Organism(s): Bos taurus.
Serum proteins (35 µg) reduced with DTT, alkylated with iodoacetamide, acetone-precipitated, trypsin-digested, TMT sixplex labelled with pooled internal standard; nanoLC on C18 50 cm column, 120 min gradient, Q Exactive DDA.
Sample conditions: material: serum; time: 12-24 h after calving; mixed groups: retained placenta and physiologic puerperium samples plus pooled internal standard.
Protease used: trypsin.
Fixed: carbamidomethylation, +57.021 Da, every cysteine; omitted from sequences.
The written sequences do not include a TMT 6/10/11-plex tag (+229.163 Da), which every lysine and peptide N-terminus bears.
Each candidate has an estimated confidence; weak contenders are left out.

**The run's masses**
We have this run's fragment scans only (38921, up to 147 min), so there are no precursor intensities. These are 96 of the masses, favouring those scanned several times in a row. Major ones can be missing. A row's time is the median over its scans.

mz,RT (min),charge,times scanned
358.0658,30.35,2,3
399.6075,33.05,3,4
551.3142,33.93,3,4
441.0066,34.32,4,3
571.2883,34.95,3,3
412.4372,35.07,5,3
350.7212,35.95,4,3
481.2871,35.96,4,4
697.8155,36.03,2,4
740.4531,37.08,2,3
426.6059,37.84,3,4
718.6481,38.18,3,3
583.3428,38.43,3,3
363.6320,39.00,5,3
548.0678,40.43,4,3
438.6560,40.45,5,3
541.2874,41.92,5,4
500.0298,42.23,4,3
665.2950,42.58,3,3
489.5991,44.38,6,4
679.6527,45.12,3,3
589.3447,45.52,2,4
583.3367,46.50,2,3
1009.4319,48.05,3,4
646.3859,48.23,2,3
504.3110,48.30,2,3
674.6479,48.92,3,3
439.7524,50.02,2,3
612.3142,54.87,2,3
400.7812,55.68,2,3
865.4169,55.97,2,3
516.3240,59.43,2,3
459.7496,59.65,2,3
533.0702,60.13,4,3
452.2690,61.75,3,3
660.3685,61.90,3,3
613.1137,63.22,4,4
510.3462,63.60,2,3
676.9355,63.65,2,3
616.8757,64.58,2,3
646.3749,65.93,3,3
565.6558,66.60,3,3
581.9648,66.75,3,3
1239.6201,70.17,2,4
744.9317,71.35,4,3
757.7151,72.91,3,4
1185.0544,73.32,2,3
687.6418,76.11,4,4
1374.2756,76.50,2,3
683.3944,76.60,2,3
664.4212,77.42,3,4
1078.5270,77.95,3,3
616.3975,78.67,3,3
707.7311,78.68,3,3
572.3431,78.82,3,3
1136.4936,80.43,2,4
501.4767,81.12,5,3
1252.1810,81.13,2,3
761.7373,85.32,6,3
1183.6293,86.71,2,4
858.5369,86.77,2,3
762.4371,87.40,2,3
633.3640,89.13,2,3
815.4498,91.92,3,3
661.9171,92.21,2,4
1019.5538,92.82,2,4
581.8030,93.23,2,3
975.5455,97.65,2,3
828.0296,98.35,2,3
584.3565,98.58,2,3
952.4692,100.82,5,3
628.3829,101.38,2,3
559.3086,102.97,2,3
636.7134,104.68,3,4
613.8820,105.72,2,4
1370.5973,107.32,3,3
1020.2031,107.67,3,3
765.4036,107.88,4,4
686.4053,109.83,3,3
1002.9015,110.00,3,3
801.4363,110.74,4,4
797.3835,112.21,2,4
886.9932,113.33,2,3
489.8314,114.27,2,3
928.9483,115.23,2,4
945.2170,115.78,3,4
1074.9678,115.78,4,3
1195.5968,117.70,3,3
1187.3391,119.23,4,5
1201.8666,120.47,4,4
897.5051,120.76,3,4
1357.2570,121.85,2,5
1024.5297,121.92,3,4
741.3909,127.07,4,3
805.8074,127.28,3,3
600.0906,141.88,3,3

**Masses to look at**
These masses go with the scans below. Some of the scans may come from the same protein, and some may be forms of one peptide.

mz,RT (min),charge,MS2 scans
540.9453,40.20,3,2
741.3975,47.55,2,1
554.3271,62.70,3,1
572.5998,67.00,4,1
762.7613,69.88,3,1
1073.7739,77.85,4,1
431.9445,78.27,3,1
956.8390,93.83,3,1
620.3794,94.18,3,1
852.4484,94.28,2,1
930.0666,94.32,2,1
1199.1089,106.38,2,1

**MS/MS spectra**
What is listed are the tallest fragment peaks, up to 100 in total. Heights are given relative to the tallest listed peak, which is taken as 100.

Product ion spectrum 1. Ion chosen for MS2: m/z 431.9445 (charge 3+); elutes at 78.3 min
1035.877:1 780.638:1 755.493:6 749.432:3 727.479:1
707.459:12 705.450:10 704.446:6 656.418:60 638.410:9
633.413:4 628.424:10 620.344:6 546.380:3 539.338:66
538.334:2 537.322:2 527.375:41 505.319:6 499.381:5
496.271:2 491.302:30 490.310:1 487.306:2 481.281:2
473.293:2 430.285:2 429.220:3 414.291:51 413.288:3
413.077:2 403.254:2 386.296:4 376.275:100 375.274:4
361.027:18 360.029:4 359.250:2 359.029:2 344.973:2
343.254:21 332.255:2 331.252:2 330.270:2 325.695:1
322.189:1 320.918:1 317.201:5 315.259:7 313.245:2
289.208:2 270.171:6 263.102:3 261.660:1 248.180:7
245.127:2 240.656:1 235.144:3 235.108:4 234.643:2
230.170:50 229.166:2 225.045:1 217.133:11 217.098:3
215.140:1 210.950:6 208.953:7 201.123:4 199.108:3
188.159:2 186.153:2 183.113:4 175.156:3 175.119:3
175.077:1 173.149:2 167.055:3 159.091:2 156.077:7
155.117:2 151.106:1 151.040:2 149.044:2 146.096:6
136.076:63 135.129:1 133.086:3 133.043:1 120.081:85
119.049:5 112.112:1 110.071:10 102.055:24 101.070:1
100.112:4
Matched peaks: y_1 = 376.275, y_2 = 539.338, y_2^2 = 270.171, y_3 = 638.410, b_1 = 343.254, b_2 = 414.291, b_3 = 527.375, b_4 = 656.418, b_5 = 755.493, y_1-17 = 359.250, y_2-17^2 = 261.660, y_4-18 = 749.432, a_1 = 315.259, a_2 = 386.296, a_3 = 499.381, a_4 = 628.424, imm(E) = 102.055, imm(Y) = 136.076, cleaved tag = 230.170
Proposed peptide: LALEVYK
Confidence: 98%
From: C4b-binding protein alpha chain (C4BPA, Q28065)

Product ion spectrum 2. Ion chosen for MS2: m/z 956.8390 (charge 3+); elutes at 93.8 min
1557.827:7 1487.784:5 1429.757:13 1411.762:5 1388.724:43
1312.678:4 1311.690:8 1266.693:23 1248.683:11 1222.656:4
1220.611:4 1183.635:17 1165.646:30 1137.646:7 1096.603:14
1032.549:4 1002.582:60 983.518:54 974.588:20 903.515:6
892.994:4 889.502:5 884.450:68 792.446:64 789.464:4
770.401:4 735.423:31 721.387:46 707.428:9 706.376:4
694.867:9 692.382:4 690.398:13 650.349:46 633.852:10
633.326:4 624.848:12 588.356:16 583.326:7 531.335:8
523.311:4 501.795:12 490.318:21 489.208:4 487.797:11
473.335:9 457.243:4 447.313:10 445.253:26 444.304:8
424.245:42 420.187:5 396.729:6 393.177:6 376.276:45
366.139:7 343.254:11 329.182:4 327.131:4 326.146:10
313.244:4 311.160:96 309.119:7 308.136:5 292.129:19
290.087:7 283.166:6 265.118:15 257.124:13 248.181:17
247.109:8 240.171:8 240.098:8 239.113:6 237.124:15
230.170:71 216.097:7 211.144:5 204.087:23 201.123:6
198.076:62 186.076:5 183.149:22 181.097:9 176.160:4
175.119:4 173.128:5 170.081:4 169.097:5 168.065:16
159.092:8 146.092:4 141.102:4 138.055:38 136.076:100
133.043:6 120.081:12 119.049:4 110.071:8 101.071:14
Matched peaks: y_1 = 376.276, y_2 = 490.318, y_3 = 650.349, y_4 = 721.387, y_5 = 884.450, y_6 = 983.518, y_7 = 1096.603, y_8 = 1183.635, y_9 = 1311.690, b_1 = 343.254, b_2 = 444.304, b_3 = 531.335, b_4 = 588.356, b_5 = 735.423, b_6 = 792.446, b_7 = 889.502, b_8 = 1002.582, b_9 = 1165.646, b_10 = 1266.693, b_11 = 1429.757, b_12 = 1557.827, y_3-17 = 633.326, b_10-18 = 1248.683, a_5 = 707.428, a_8 = 974.588, a_9 = 1137.646, SI-28 internal = 173.128, PI-28 internal = 183.149, SI internal = 201.123, PI internal = 211.144, QS internal = 216.097, YT-28 internal = 237.124, YT-18 internal = 247.109, QQ internal = 257.124, YT internal = 265.118, YQ internal = 292.129, QSI internal = 329.182, TYQ internal = 393.177, YQQ internal = 420.187, QQSI internal = 457.243, imm(Q) = 101.071, imm(F) = 120.081, imm(C(cam)) = 133.043, imm(Y) = 136.076, cleaved tag = 230.170
Proposed peptide: ITSGFGPIYTYQQSIVYACNK
Confidence: 99%
From: C4b-binding protein alpha chain (C4BPA, Q28065)

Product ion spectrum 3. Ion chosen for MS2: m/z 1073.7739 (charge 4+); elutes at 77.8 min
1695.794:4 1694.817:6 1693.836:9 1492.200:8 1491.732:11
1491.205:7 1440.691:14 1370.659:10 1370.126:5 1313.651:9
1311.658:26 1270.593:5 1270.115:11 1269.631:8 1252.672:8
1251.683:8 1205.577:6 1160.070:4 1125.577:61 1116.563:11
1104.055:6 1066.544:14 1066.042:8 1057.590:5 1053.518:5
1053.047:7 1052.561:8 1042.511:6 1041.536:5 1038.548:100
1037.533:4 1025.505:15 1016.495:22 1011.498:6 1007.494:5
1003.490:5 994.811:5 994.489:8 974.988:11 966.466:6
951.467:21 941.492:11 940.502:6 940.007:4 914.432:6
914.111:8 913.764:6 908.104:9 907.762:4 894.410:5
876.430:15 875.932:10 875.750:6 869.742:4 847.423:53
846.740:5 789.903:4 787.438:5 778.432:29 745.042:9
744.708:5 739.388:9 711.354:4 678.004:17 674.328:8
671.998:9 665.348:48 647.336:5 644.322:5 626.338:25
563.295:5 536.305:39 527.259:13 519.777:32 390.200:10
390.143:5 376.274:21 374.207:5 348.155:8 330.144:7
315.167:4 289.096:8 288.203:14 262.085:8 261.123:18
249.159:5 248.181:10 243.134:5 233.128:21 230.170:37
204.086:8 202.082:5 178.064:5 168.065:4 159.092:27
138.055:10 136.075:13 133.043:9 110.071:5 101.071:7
Matched peaks: y_1 = 376.274, y_2 = 536.305, y_3 = 665.348, y_4 = 778.432, y_5 = 941.492, y_6 = 1038.548, y_6^2 = 519.777, y_7 = 1125.577, y_7^2 = 563.295, y_8 = 1311.658, y_9 = 1440.691, b_1 = 390.200, b_2 = 527.259, b_3 = 674.328, b_5 = 894.410, b_6 = 1251.683, b_6^2 = 626.338, b_8^2 = 739.388, b_9^2 = 789.903, b_10 = 1693.836, b_10^2 = 847.423, b_11^2 = 875.932, b_13^2 = 974.988, b_14^2 = 1025.505, b_17^2 = 1205.577, b_18^3 = 846.740, b_19^3 = 875.750, b_20^3 = 913.764, b_21^3 = 951.467, b_22^2 = 1491.205, y_3-18 = 647.336, b_13-17^2 = 966.466, b_14-18^2 = 1016.495, b_15-18^2 = 1066.042, b_16-18^2 = 1116.563, SN internal = 202.082, PY-28 internal = 233.128, LE internal = 243.134, PY internal = 261.123, TC internal = 262.085, CQ internal = 289.096, SNL internal = 315.167, SPY-18 internal = 330.144, SPY internal = 348.155, PYI internal = 374.207, TCQ internal = 390.143, imm(Q) = 101.071, imm(H) = 110.071, imm(C(cam)) = 133.043, imm(Y) = 136.075, imm(W) = 159.092, cleaved tag = 230.170, b_11^2 iso1 = 876.430, b_15-18^2 iso1 = 1066.544
Proposed peptide: CHFGYKPETDGPTTVTCQSNLEWSPYIECK
Confidence: 99%
From: C4b-binding protein alpha chain (C4BPA, Q28065)

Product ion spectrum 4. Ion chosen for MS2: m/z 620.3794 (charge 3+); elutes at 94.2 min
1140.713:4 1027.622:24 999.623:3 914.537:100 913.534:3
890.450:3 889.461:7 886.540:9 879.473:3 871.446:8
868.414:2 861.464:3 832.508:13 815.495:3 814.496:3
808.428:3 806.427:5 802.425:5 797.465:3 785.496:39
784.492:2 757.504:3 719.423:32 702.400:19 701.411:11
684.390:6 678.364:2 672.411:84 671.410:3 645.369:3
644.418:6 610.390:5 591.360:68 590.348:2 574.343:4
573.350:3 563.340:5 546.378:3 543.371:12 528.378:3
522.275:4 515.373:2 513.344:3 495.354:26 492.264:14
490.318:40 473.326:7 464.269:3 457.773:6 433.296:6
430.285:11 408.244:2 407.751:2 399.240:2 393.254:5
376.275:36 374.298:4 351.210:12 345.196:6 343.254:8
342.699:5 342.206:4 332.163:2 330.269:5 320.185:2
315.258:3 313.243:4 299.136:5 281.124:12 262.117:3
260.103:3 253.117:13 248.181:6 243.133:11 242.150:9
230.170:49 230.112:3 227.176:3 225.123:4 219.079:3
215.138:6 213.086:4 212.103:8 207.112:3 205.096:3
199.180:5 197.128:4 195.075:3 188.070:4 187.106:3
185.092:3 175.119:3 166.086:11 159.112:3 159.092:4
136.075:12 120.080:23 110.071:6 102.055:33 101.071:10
Matched peaks: y_1 = 376.275, y_2 = 490.318, y_3 = 591.360, y_4 = 719.423, y_5 = 832.508, b_1 = 343.254, b_2 = 430.285, b_3 = 543.371, b_4 = 672.411, b_5 = 785.496, b_6 = 914.537, b_7 = 1027.622, b_8 = 1140.713, y_3-18 = 573.350, y_3-17 = 574.343, y_4-18 = 701.411, y_4-17 = 702.400, y_4-18^2 = 351.210, y_5-18 = 814.496, y_5-18^2 = 407.751, y_5-17^2 = 408.244, a_1 = 315.258, a_3 = 515.373, a_4 = 644.418, a_5 = 757.504, a_6 = 886.540, a_7 = 999.623, IL-28 internal = 199.180, QT-18 internal = 212.103, LE-28 internal = 215.138, LE-18 internal = 225.123, IL internal = 227.176, QT internal = 230.112, LQ internal = 242.150, LE internal = 243.133, imm(Q) = 101.071, imm(E) = 102.055, cleaved tag = 230.170
Proposed peptide: LSLEIEILQTNK
Confidence: 99%
From: C4b-binding protein alpha chain (C4BPA, Q28065)

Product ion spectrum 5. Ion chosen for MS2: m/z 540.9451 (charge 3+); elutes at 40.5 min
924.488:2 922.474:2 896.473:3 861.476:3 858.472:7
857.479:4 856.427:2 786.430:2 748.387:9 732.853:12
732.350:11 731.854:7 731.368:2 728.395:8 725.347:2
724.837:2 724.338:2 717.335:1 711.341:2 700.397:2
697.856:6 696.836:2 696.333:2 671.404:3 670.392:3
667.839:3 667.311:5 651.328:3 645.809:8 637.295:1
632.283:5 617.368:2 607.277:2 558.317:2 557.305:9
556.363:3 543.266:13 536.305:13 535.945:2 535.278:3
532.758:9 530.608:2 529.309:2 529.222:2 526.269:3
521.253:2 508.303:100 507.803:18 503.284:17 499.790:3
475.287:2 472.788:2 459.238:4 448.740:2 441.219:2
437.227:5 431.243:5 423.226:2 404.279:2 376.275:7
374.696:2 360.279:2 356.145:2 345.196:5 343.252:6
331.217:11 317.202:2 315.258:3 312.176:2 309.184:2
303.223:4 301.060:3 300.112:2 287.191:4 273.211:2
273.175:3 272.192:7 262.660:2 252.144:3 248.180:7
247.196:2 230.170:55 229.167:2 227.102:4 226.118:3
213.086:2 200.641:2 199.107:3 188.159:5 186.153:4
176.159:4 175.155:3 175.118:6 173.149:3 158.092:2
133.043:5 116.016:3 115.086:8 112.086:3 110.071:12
Matched peaks: y_1 = 376.275, y_2 = 536.305, y_3 = 651.328, y_4 = 748.387, y_4^2 = 374.696, y_6^2 = 532.758, y_8^2 = 645.809, b_1 = 331.217, b_3 = 557.305, b_4 = 717.335, b_5^2 = 437.227, b_7^2 = 543.266, y_4-17 = 731.368, y_8-17^2 = 637.295, b_5-17 = 856.427, a_1 = 303.223, a_3 = 529.309, precursor-17^3 = 535.278, imm(R-17) = 112.086, imm(C(cam)) = 133.043, cleaved tag = 230.170
Proposed peptide: TPECRPDCK
Confidence: 99%
From: C4b-binding protein alpha chain (C4BPA, Q28065)

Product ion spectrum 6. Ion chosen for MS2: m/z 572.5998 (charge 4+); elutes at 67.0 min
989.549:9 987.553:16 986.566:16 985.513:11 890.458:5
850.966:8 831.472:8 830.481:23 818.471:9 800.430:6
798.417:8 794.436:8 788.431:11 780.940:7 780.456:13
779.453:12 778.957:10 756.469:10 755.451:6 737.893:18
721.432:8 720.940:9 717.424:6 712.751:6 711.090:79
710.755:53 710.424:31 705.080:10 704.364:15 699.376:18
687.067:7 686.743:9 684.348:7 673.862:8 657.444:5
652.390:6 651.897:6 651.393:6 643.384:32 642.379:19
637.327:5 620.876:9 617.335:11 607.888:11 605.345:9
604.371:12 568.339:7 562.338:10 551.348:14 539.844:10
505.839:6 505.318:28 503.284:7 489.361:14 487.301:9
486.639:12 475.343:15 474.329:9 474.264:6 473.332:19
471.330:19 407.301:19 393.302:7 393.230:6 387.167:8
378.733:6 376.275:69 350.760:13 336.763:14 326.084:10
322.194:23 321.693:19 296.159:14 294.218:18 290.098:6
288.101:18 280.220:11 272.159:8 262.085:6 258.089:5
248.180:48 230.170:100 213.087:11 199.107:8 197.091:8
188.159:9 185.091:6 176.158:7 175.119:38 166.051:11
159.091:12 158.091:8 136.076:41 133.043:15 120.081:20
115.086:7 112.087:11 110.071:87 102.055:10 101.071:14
Matched peaks: y_1 = 376.275, y_2 = 475.343, y_5 = 830.481, y_6 = 986.566, y_9^2 = 673.862, y_10^2 = 737.893, y_11^2 = 794.436, y_12^2 = 850.966, b_1^2 = 294.218, b_2^2 = 350.760, b_3^2 = 407.301, b_4^2 = 471.330, b_5^2 = 551.348, b_6^2 = 607.888, b_7^2 = 651.393, b_8^3 = 486.639, b_8-17^2 = 720.940, precursor-17^4 = 568.339, imm(Q) = 101.071, imm(E) = 102.055, imm(R-17) = 112.087, imm(C(cam)) = 133.043, cleaved tag = 230.170, b_7^2 iso1 = 651.897
Proposed peptide: KLLQCLSRPEEVK
Confidence: 99%
From: C4b-binding protein alpha chain (C4BPA, Q28065)

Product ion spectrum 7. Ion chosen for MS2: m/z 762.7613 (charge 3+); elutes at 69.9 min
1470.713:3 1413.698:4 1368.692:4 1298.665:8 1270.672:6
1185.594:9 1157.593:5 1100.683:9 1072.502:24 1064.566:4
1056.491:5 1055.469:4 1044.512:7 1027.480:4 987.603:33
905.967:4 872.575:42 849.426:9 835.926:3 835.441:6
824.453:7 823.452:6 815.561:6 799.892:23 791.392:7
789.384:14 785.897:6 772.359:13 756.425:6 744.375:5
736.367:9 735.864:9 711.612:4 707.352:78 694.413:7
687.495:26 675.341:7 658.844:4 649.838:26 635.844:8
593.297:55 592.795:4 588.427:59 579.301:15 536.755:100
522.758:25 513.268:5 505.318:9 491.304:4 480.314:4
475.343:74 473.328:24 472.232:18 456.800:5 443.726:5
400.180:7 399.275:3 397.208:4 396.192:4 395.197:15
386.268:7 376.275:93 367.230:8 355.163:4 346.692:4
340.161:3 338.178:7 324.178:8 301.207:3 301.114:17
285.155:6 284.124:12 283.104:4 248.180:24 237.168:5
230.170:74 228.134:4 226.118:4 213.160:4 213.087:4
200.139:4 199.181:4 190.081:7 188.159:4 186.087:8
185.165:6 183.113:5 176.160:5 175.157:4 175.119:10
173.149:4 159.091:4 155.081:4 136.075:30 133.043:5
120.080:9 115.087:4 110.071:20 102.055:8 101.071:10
Matched peaks: y_1 = 376.275, y_2 = 475.343, y_3 = 588.427, y_4 = 687.495, y_5 = 815.561, y_6 = 872.575, y_7 = 987.603, y_8 = 1100.683, b_1 = 386.268, b_3 = 675.341, b_3^2 = 338.178, b_4 = 789.384, b_4^2 = 395.197, b_5^2 = 443.726, b_6^2 = 472.232, b_7 = 1072.502, b_7^2 = 536.755, b_8 = 1185.594, b_8^2 = 593.297, b_9 = 1298.665, b_9^2 = 649.838, b_10 = 1413.698, b_10^2 = 707.352, b_11 = 1470.713, b_11^2 = 735.864, b_12^2 = 799.892, b_13^2 = 849.426, b_14^2 = 905.967, b_4-17 = 772.359, b_7-17 = 1055.469, a_7 = 1044.512, a_8 = 1157.593, a_9 = 1270.672, precursor-18^3 = 756.425, PG internal = 155.081, VI-28 internal = 185.165, GQ internal = 186.087, QV-28 internal = 200.139, VI internal = 213.160, QV internal = 228.134, PGE internal = 284.124, GQV internal = 285.155, N[+0.9840]GQ internal = 301.114, PGEL internal = 397.208, N[+0.9840]GQV internal = 400.180, imm(Q) = 101.071, imm(E) = 102.055, imm(C(cam)) = 133.043, cleaved tag = 230.170, b_11^2 iso1 = 736.367
Proposed peptide: RCENPGELLN[+0.9840]GQVIVK as its M+1 isotope
Confidence: 90%
From: C4b-binding protein alpha chain (C4BPA, Q28065)

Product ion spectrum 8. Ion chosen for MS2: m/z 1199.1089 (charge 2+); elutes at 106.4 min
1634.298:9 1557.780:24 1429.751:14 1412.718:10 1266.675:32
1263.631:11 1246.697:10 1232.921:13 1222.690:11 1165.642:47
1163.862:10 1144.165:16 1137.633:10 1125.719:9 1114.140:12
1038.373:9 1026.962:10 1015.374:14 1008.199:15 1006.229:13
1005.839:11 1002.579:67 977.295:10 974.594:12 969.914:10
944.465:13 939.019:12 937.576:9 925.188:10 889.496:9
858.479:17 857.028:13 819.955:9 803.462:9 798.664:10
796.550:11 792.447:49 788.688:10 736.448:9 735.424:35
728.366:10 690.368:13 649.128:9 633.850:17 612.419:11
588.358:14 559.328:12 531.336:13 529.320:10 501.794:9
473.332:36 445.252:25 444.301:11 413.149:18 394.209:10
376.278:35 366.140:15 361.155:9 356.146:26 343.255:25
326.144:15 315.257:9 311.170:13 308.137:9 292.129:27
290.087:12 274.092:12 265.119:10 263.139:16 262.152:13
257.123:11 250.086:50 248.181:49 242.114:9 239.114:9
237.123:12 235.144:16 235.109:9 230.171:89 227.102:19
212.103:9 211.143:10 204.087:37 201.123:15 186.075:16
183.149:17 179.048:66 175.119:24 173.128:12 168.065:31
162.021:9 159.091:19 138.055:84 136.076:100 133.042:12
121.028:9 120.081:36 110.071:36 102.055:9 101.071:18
Compared with scan 2, the neutral mass is about 471.29 Da lighter. Recurring here: scan 2's b_4, b_5, b_6, b_7, b_8, b_9, b_10 and b_11. Moved by the same mass: that scan's y_5 to 413.149 (y_3 here).
Matched peaks: y_1 = 179.048, y_2 = 250.086, y_3 = 413.149, b_1 = 343.255, b_2 = 444.301, b_3 = 531.336, b_4 = 588.358, b_5 = 735.424, b_6 = 792.447, b_7 = 889.496, b_8 = 1002.579, b_9 = 1165.642, b_10 = 1266.675, b_11 = 1429.751, a_1 = 315.257, a_8 = 974.594, SGF internal = 292.129, imm(Q) = 101.071, imm(F) = 120.081, imm(C(cam)) = 133.042, imm(Y) = 136.076, cleaved tag = 230.171
Proposed peptide: ITSGFGPIYTYQQSIVYAC
Confidence: 99%
From: C4b-binding protein alpha chain (C4BPA, Q28065)

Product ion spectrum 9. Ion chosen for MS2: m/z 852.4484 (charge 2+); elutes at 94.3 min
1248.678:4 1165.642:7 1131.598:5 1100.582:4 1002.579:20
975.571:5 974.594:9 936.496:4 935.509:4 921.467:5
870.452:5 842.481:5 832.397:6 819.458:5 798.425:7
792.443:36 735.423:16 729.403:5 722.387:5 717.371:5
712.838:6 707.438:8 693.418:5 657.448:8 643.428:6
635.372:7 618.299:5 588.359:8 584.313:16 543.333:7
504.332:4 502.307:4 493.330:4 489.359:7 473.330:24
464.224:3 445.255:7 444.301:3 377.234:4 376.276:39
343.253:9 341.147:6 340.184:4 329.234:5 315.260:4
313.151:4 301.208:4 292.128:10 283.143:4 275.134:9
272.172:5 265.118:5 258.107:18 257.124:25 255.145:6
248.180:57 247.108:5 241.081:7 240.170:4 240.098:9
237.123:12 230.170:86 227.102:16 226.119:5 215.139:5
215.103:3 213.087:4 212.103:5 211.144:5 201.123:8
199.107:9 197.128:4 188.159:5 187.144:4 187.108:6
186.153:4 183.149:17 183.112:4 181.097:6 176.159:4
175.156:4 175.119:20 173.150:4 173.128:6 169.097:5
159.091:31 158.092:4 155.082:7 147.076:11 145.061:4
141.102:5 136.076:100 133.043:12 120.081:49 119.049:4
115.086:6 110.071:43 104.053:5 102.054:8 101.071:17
Compared with scan 8, this peptide measures about 693.32 Da lighter. The peaks in common include that scan's b_1, b_2, b_4, b_5, b_6, b_8 and b_9.
Matched peaks: y_1 = 147.076, y_2 = 275.134, b_1 = 343.253, b_2 = 444.301, b_4 = 588.359, b_5 = 735.423, b_6 = 792.443, b_8 = 1002.579, b_9 = 1165.642, y_2-18 = 257.124, y_2-17 = 258.107, b_10-18 = 1248.678, a_1 = 315.260, SGF internal = 292.128, imm(Q) = 101.071, imm(F) = 120.081, imm(Y) = 136.076, cleaved tag = 230.170
Proposed peptide: ITSGFGPIYTYQQ
Confidence: 99%
From: C4b-binding protein alpha chain (C4BPA, Q28065)

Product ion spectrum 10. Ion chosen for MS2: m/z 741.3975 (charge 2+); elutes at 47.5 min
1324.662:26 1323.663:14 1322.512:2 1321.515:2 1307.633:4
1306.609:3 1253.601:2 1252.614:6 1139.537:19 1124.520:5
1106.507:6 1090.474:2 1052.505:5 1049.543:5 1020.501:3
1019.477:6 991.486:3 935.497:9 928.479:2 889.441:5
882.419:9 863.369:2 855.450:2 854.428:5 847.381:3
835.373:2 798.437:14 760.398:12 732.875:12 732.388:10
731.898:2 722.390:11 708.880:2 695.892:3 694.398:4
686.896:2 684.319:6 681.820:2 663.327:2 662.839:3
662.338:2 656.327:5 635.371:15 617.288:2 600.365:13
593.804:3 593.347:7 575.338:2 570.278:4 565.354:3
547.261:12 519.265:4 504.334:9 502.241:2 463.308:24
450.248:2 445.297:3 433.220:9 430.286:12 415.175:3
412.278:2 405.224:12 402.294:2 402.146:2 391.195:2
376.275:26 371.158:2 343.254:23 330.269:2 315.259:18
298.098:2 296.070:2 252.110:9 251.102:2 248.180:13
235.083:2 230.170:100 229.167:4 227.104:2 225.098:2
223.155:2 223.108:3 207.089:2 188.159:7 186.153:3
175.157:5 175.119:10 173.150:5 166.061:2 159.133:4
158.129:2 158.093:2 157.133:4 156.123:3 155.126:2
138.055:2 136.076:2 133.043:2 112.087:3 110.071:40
Matched peaks: y_1 = 376.275, y_2 = 463.308, y_3 = 600.365, y_4 = 760.398, y_5 = 889.441, y_6 = 1052.505, y_7 = 1139.537, y_7^2 = 570.278, b_1 = 343.254, b_2 = 430.286, b_3 = 593.347, b_4 = 722.390, b_5 = 882.419, b_6 = 1019.477, b_7 = 1106.507, y_2-18 = 445.297, b_2-18 = 412.278, b_3-18 = 575.338, a_1 = 315.259, a_2 = 402.294, a_3 = 565.354, a_4 = 694.398, a_5 = 854.428, a_6 = 991.486, precursor-18^2 = 732.388, precursor-17^2 = 732.875, imm(H) = 110.071, imm(C(cam)) = 133.043, imm(Y) = 136.076, cleaved tag = 230.170
Proposed peptide: ISYECHSK
Confidence: 99%
From: C4b-binding protein alpha chain (C4BPA, Q28065)

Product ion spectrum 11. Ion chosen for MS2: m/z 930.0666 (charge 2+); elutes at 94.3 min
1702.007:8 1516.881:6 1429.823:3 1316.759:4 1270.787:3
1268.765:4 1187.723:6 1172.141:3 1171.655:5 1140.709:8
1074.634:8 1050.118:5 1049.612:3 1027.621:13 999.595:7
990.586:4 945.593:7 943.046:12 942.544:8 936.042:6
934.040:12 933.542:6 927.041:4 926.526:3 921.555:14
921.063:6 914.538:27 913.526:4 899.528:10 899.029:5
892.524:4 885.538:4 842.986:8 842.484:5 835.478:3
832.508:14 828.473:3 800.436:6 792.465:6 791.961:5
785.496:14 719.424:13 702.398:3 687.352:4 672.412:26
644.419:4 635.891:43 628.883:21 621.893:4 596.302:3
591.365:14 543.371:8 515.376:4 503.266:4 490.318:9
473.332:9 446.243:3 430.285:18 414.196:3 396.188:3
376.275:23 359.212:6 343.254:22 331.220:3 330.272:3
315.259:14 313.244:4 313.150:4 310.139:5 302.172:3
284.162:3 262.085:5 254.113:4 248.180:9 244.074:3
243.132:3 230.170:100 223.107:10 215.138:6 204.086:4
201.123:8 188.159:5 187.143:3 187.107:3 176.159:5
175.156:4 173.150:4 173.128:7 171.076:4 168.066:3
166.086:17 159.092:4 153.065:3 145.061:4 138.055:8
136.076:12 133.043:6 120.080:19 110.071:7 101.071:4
Same neutral mass as scan 4, at another charge and at about the same time. Recurring here: scan 4's b_6, b_7, b_8, y_1, y_2, y_3, y_4 and y_5.
Matched peaks: y_1 = 376.275, y_2 = 490.318, y_3 = 591.365, y_4 = 719.424, y_5 = 832.508, y_6 = 945.593, y_7 = 1074.634, y_8 = 1187.723, y_9 = 1316.759, y_11 = 1516.881, b_1 = 343.254, b_2 = 430.285, b_3 = 543.371, b_4 = 672.412, b_5 = 785.496, b_6 = 914.538, b_7 = 1027.621, b_8 = 1140.709, b_9 = 1268.765, y_4-17 = 702.398, a_1 = 315.259, a_3 = 515.376, a_4 = 644.419, precursor-18^2 = 921.063, precursor-17^2 = 921.555, imm(Q) = 101.071, cleaved tag = 230.170
Proposed peptide: LSLEIEILQTNK
Confidence: 99%
From: C4b-binding protein alpha chain (C4BPA, Q28065)

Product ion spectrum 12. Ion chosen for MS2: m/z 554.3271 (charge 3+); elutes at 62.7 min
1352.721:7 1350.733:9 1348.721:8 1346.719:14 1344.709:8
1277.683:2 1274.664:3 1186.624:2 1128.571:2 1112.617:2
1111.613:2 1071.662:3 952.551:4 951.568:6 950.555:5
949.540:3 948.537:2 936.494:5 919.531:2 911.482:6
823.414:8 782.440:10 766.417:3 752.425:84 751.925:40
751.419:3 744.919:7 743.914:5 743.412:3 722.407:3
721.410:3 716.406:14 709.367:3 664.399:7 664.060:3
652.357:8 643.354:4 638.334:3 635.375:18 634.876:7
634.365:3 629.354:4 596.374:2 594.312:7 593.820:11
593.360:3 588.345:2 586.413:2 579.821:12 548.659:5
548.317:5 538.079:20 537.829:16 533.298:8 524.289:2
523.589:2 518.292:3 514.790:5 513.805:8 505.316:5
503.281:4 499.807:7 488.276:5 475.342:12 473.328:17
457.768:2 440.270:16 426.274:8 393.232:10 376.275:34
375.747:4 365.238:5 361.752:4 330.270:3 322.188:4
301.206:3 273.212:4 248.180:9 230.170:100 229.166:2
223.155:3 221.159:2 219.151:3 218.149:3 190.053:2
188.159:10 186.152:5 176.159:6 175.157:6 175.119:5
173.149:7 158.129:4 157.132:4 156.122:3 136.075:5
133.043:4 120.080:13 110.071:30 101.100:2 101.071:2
Matched peaks: y_1 = 376.275, y_2 = 475.342, y_3 = 635.375, y_4 = 782.440, y_5 = 911.482, y_6^2 = 634.876, b_1 = 393.232, b_2^2 = 375.747, b_3^2 = 440.270, b_4^2 = 513.805, b_5 = 1186.624, b_5^2 = 593.820, b_6^2 = 643.354, a_1 = 365.238, precursor-18^3 = 548.317, precursor-17^3 = 548.659, imm(F) = 120.080, imm(C(cam)) = 133.043, imm(Y) = 136.075, cleaved tag = 230.170
Proposed peptide: YKEFCVK
Confidence: 99%
From: C4b-binding protein alpha chain (C4BPA, Q28065)
Looks chimeric with: YASSANLHLPK/3 at m/z 553.66, with y_2 = 473.328, y_3 = 586.413, b_4 = 638.334, b_5 = 709.367, b_6 = 823.414, b_7 = 936.494

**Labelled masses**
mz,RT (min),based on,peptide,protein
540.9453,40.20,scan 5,TPECRPDCK,C4BPA
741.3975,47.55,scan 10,ISYECHSK,C4BPA
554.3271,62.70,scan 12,YKEFCVK,C4BPA
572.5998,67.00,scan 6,KLLQCLSRPEEVK,C4BPA
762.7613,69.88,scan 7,RCENPGELLN[+0.9840]GQVIVK as its M+1 isotope,C4BPA
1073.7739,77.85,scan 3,CHFGYKPETDGPTTVTCQSNLEWSPYIECK,C4BPA
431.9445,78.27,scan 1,LALEVYK,C4BPA
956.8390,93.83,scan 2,ITSGFGPIYTYQQSIVYACNK,C4BPA
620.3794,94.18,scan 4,LSLEIEILQTNK,C4BPA
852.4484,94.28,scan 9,ITSGFGPIYTYQQ,C4BPA
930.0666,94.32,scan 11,LSLEIEILQTNK,C4BPA
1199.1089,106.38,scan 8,ITSGFGPIYTYQQSIVYAC,C4BPA

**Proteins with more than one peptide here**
- Scans 1, 2, 3, 4, 5, 6, 7, 8, 9, 10, 11 and 12: 11 peptides of C4b-binding protein alpha chain (C4BPA, Q28065). These scans cover residues 103-109, 111-126, 249-269, 334-363, 398-405, 422-430 and 557-588 of its 610 residues.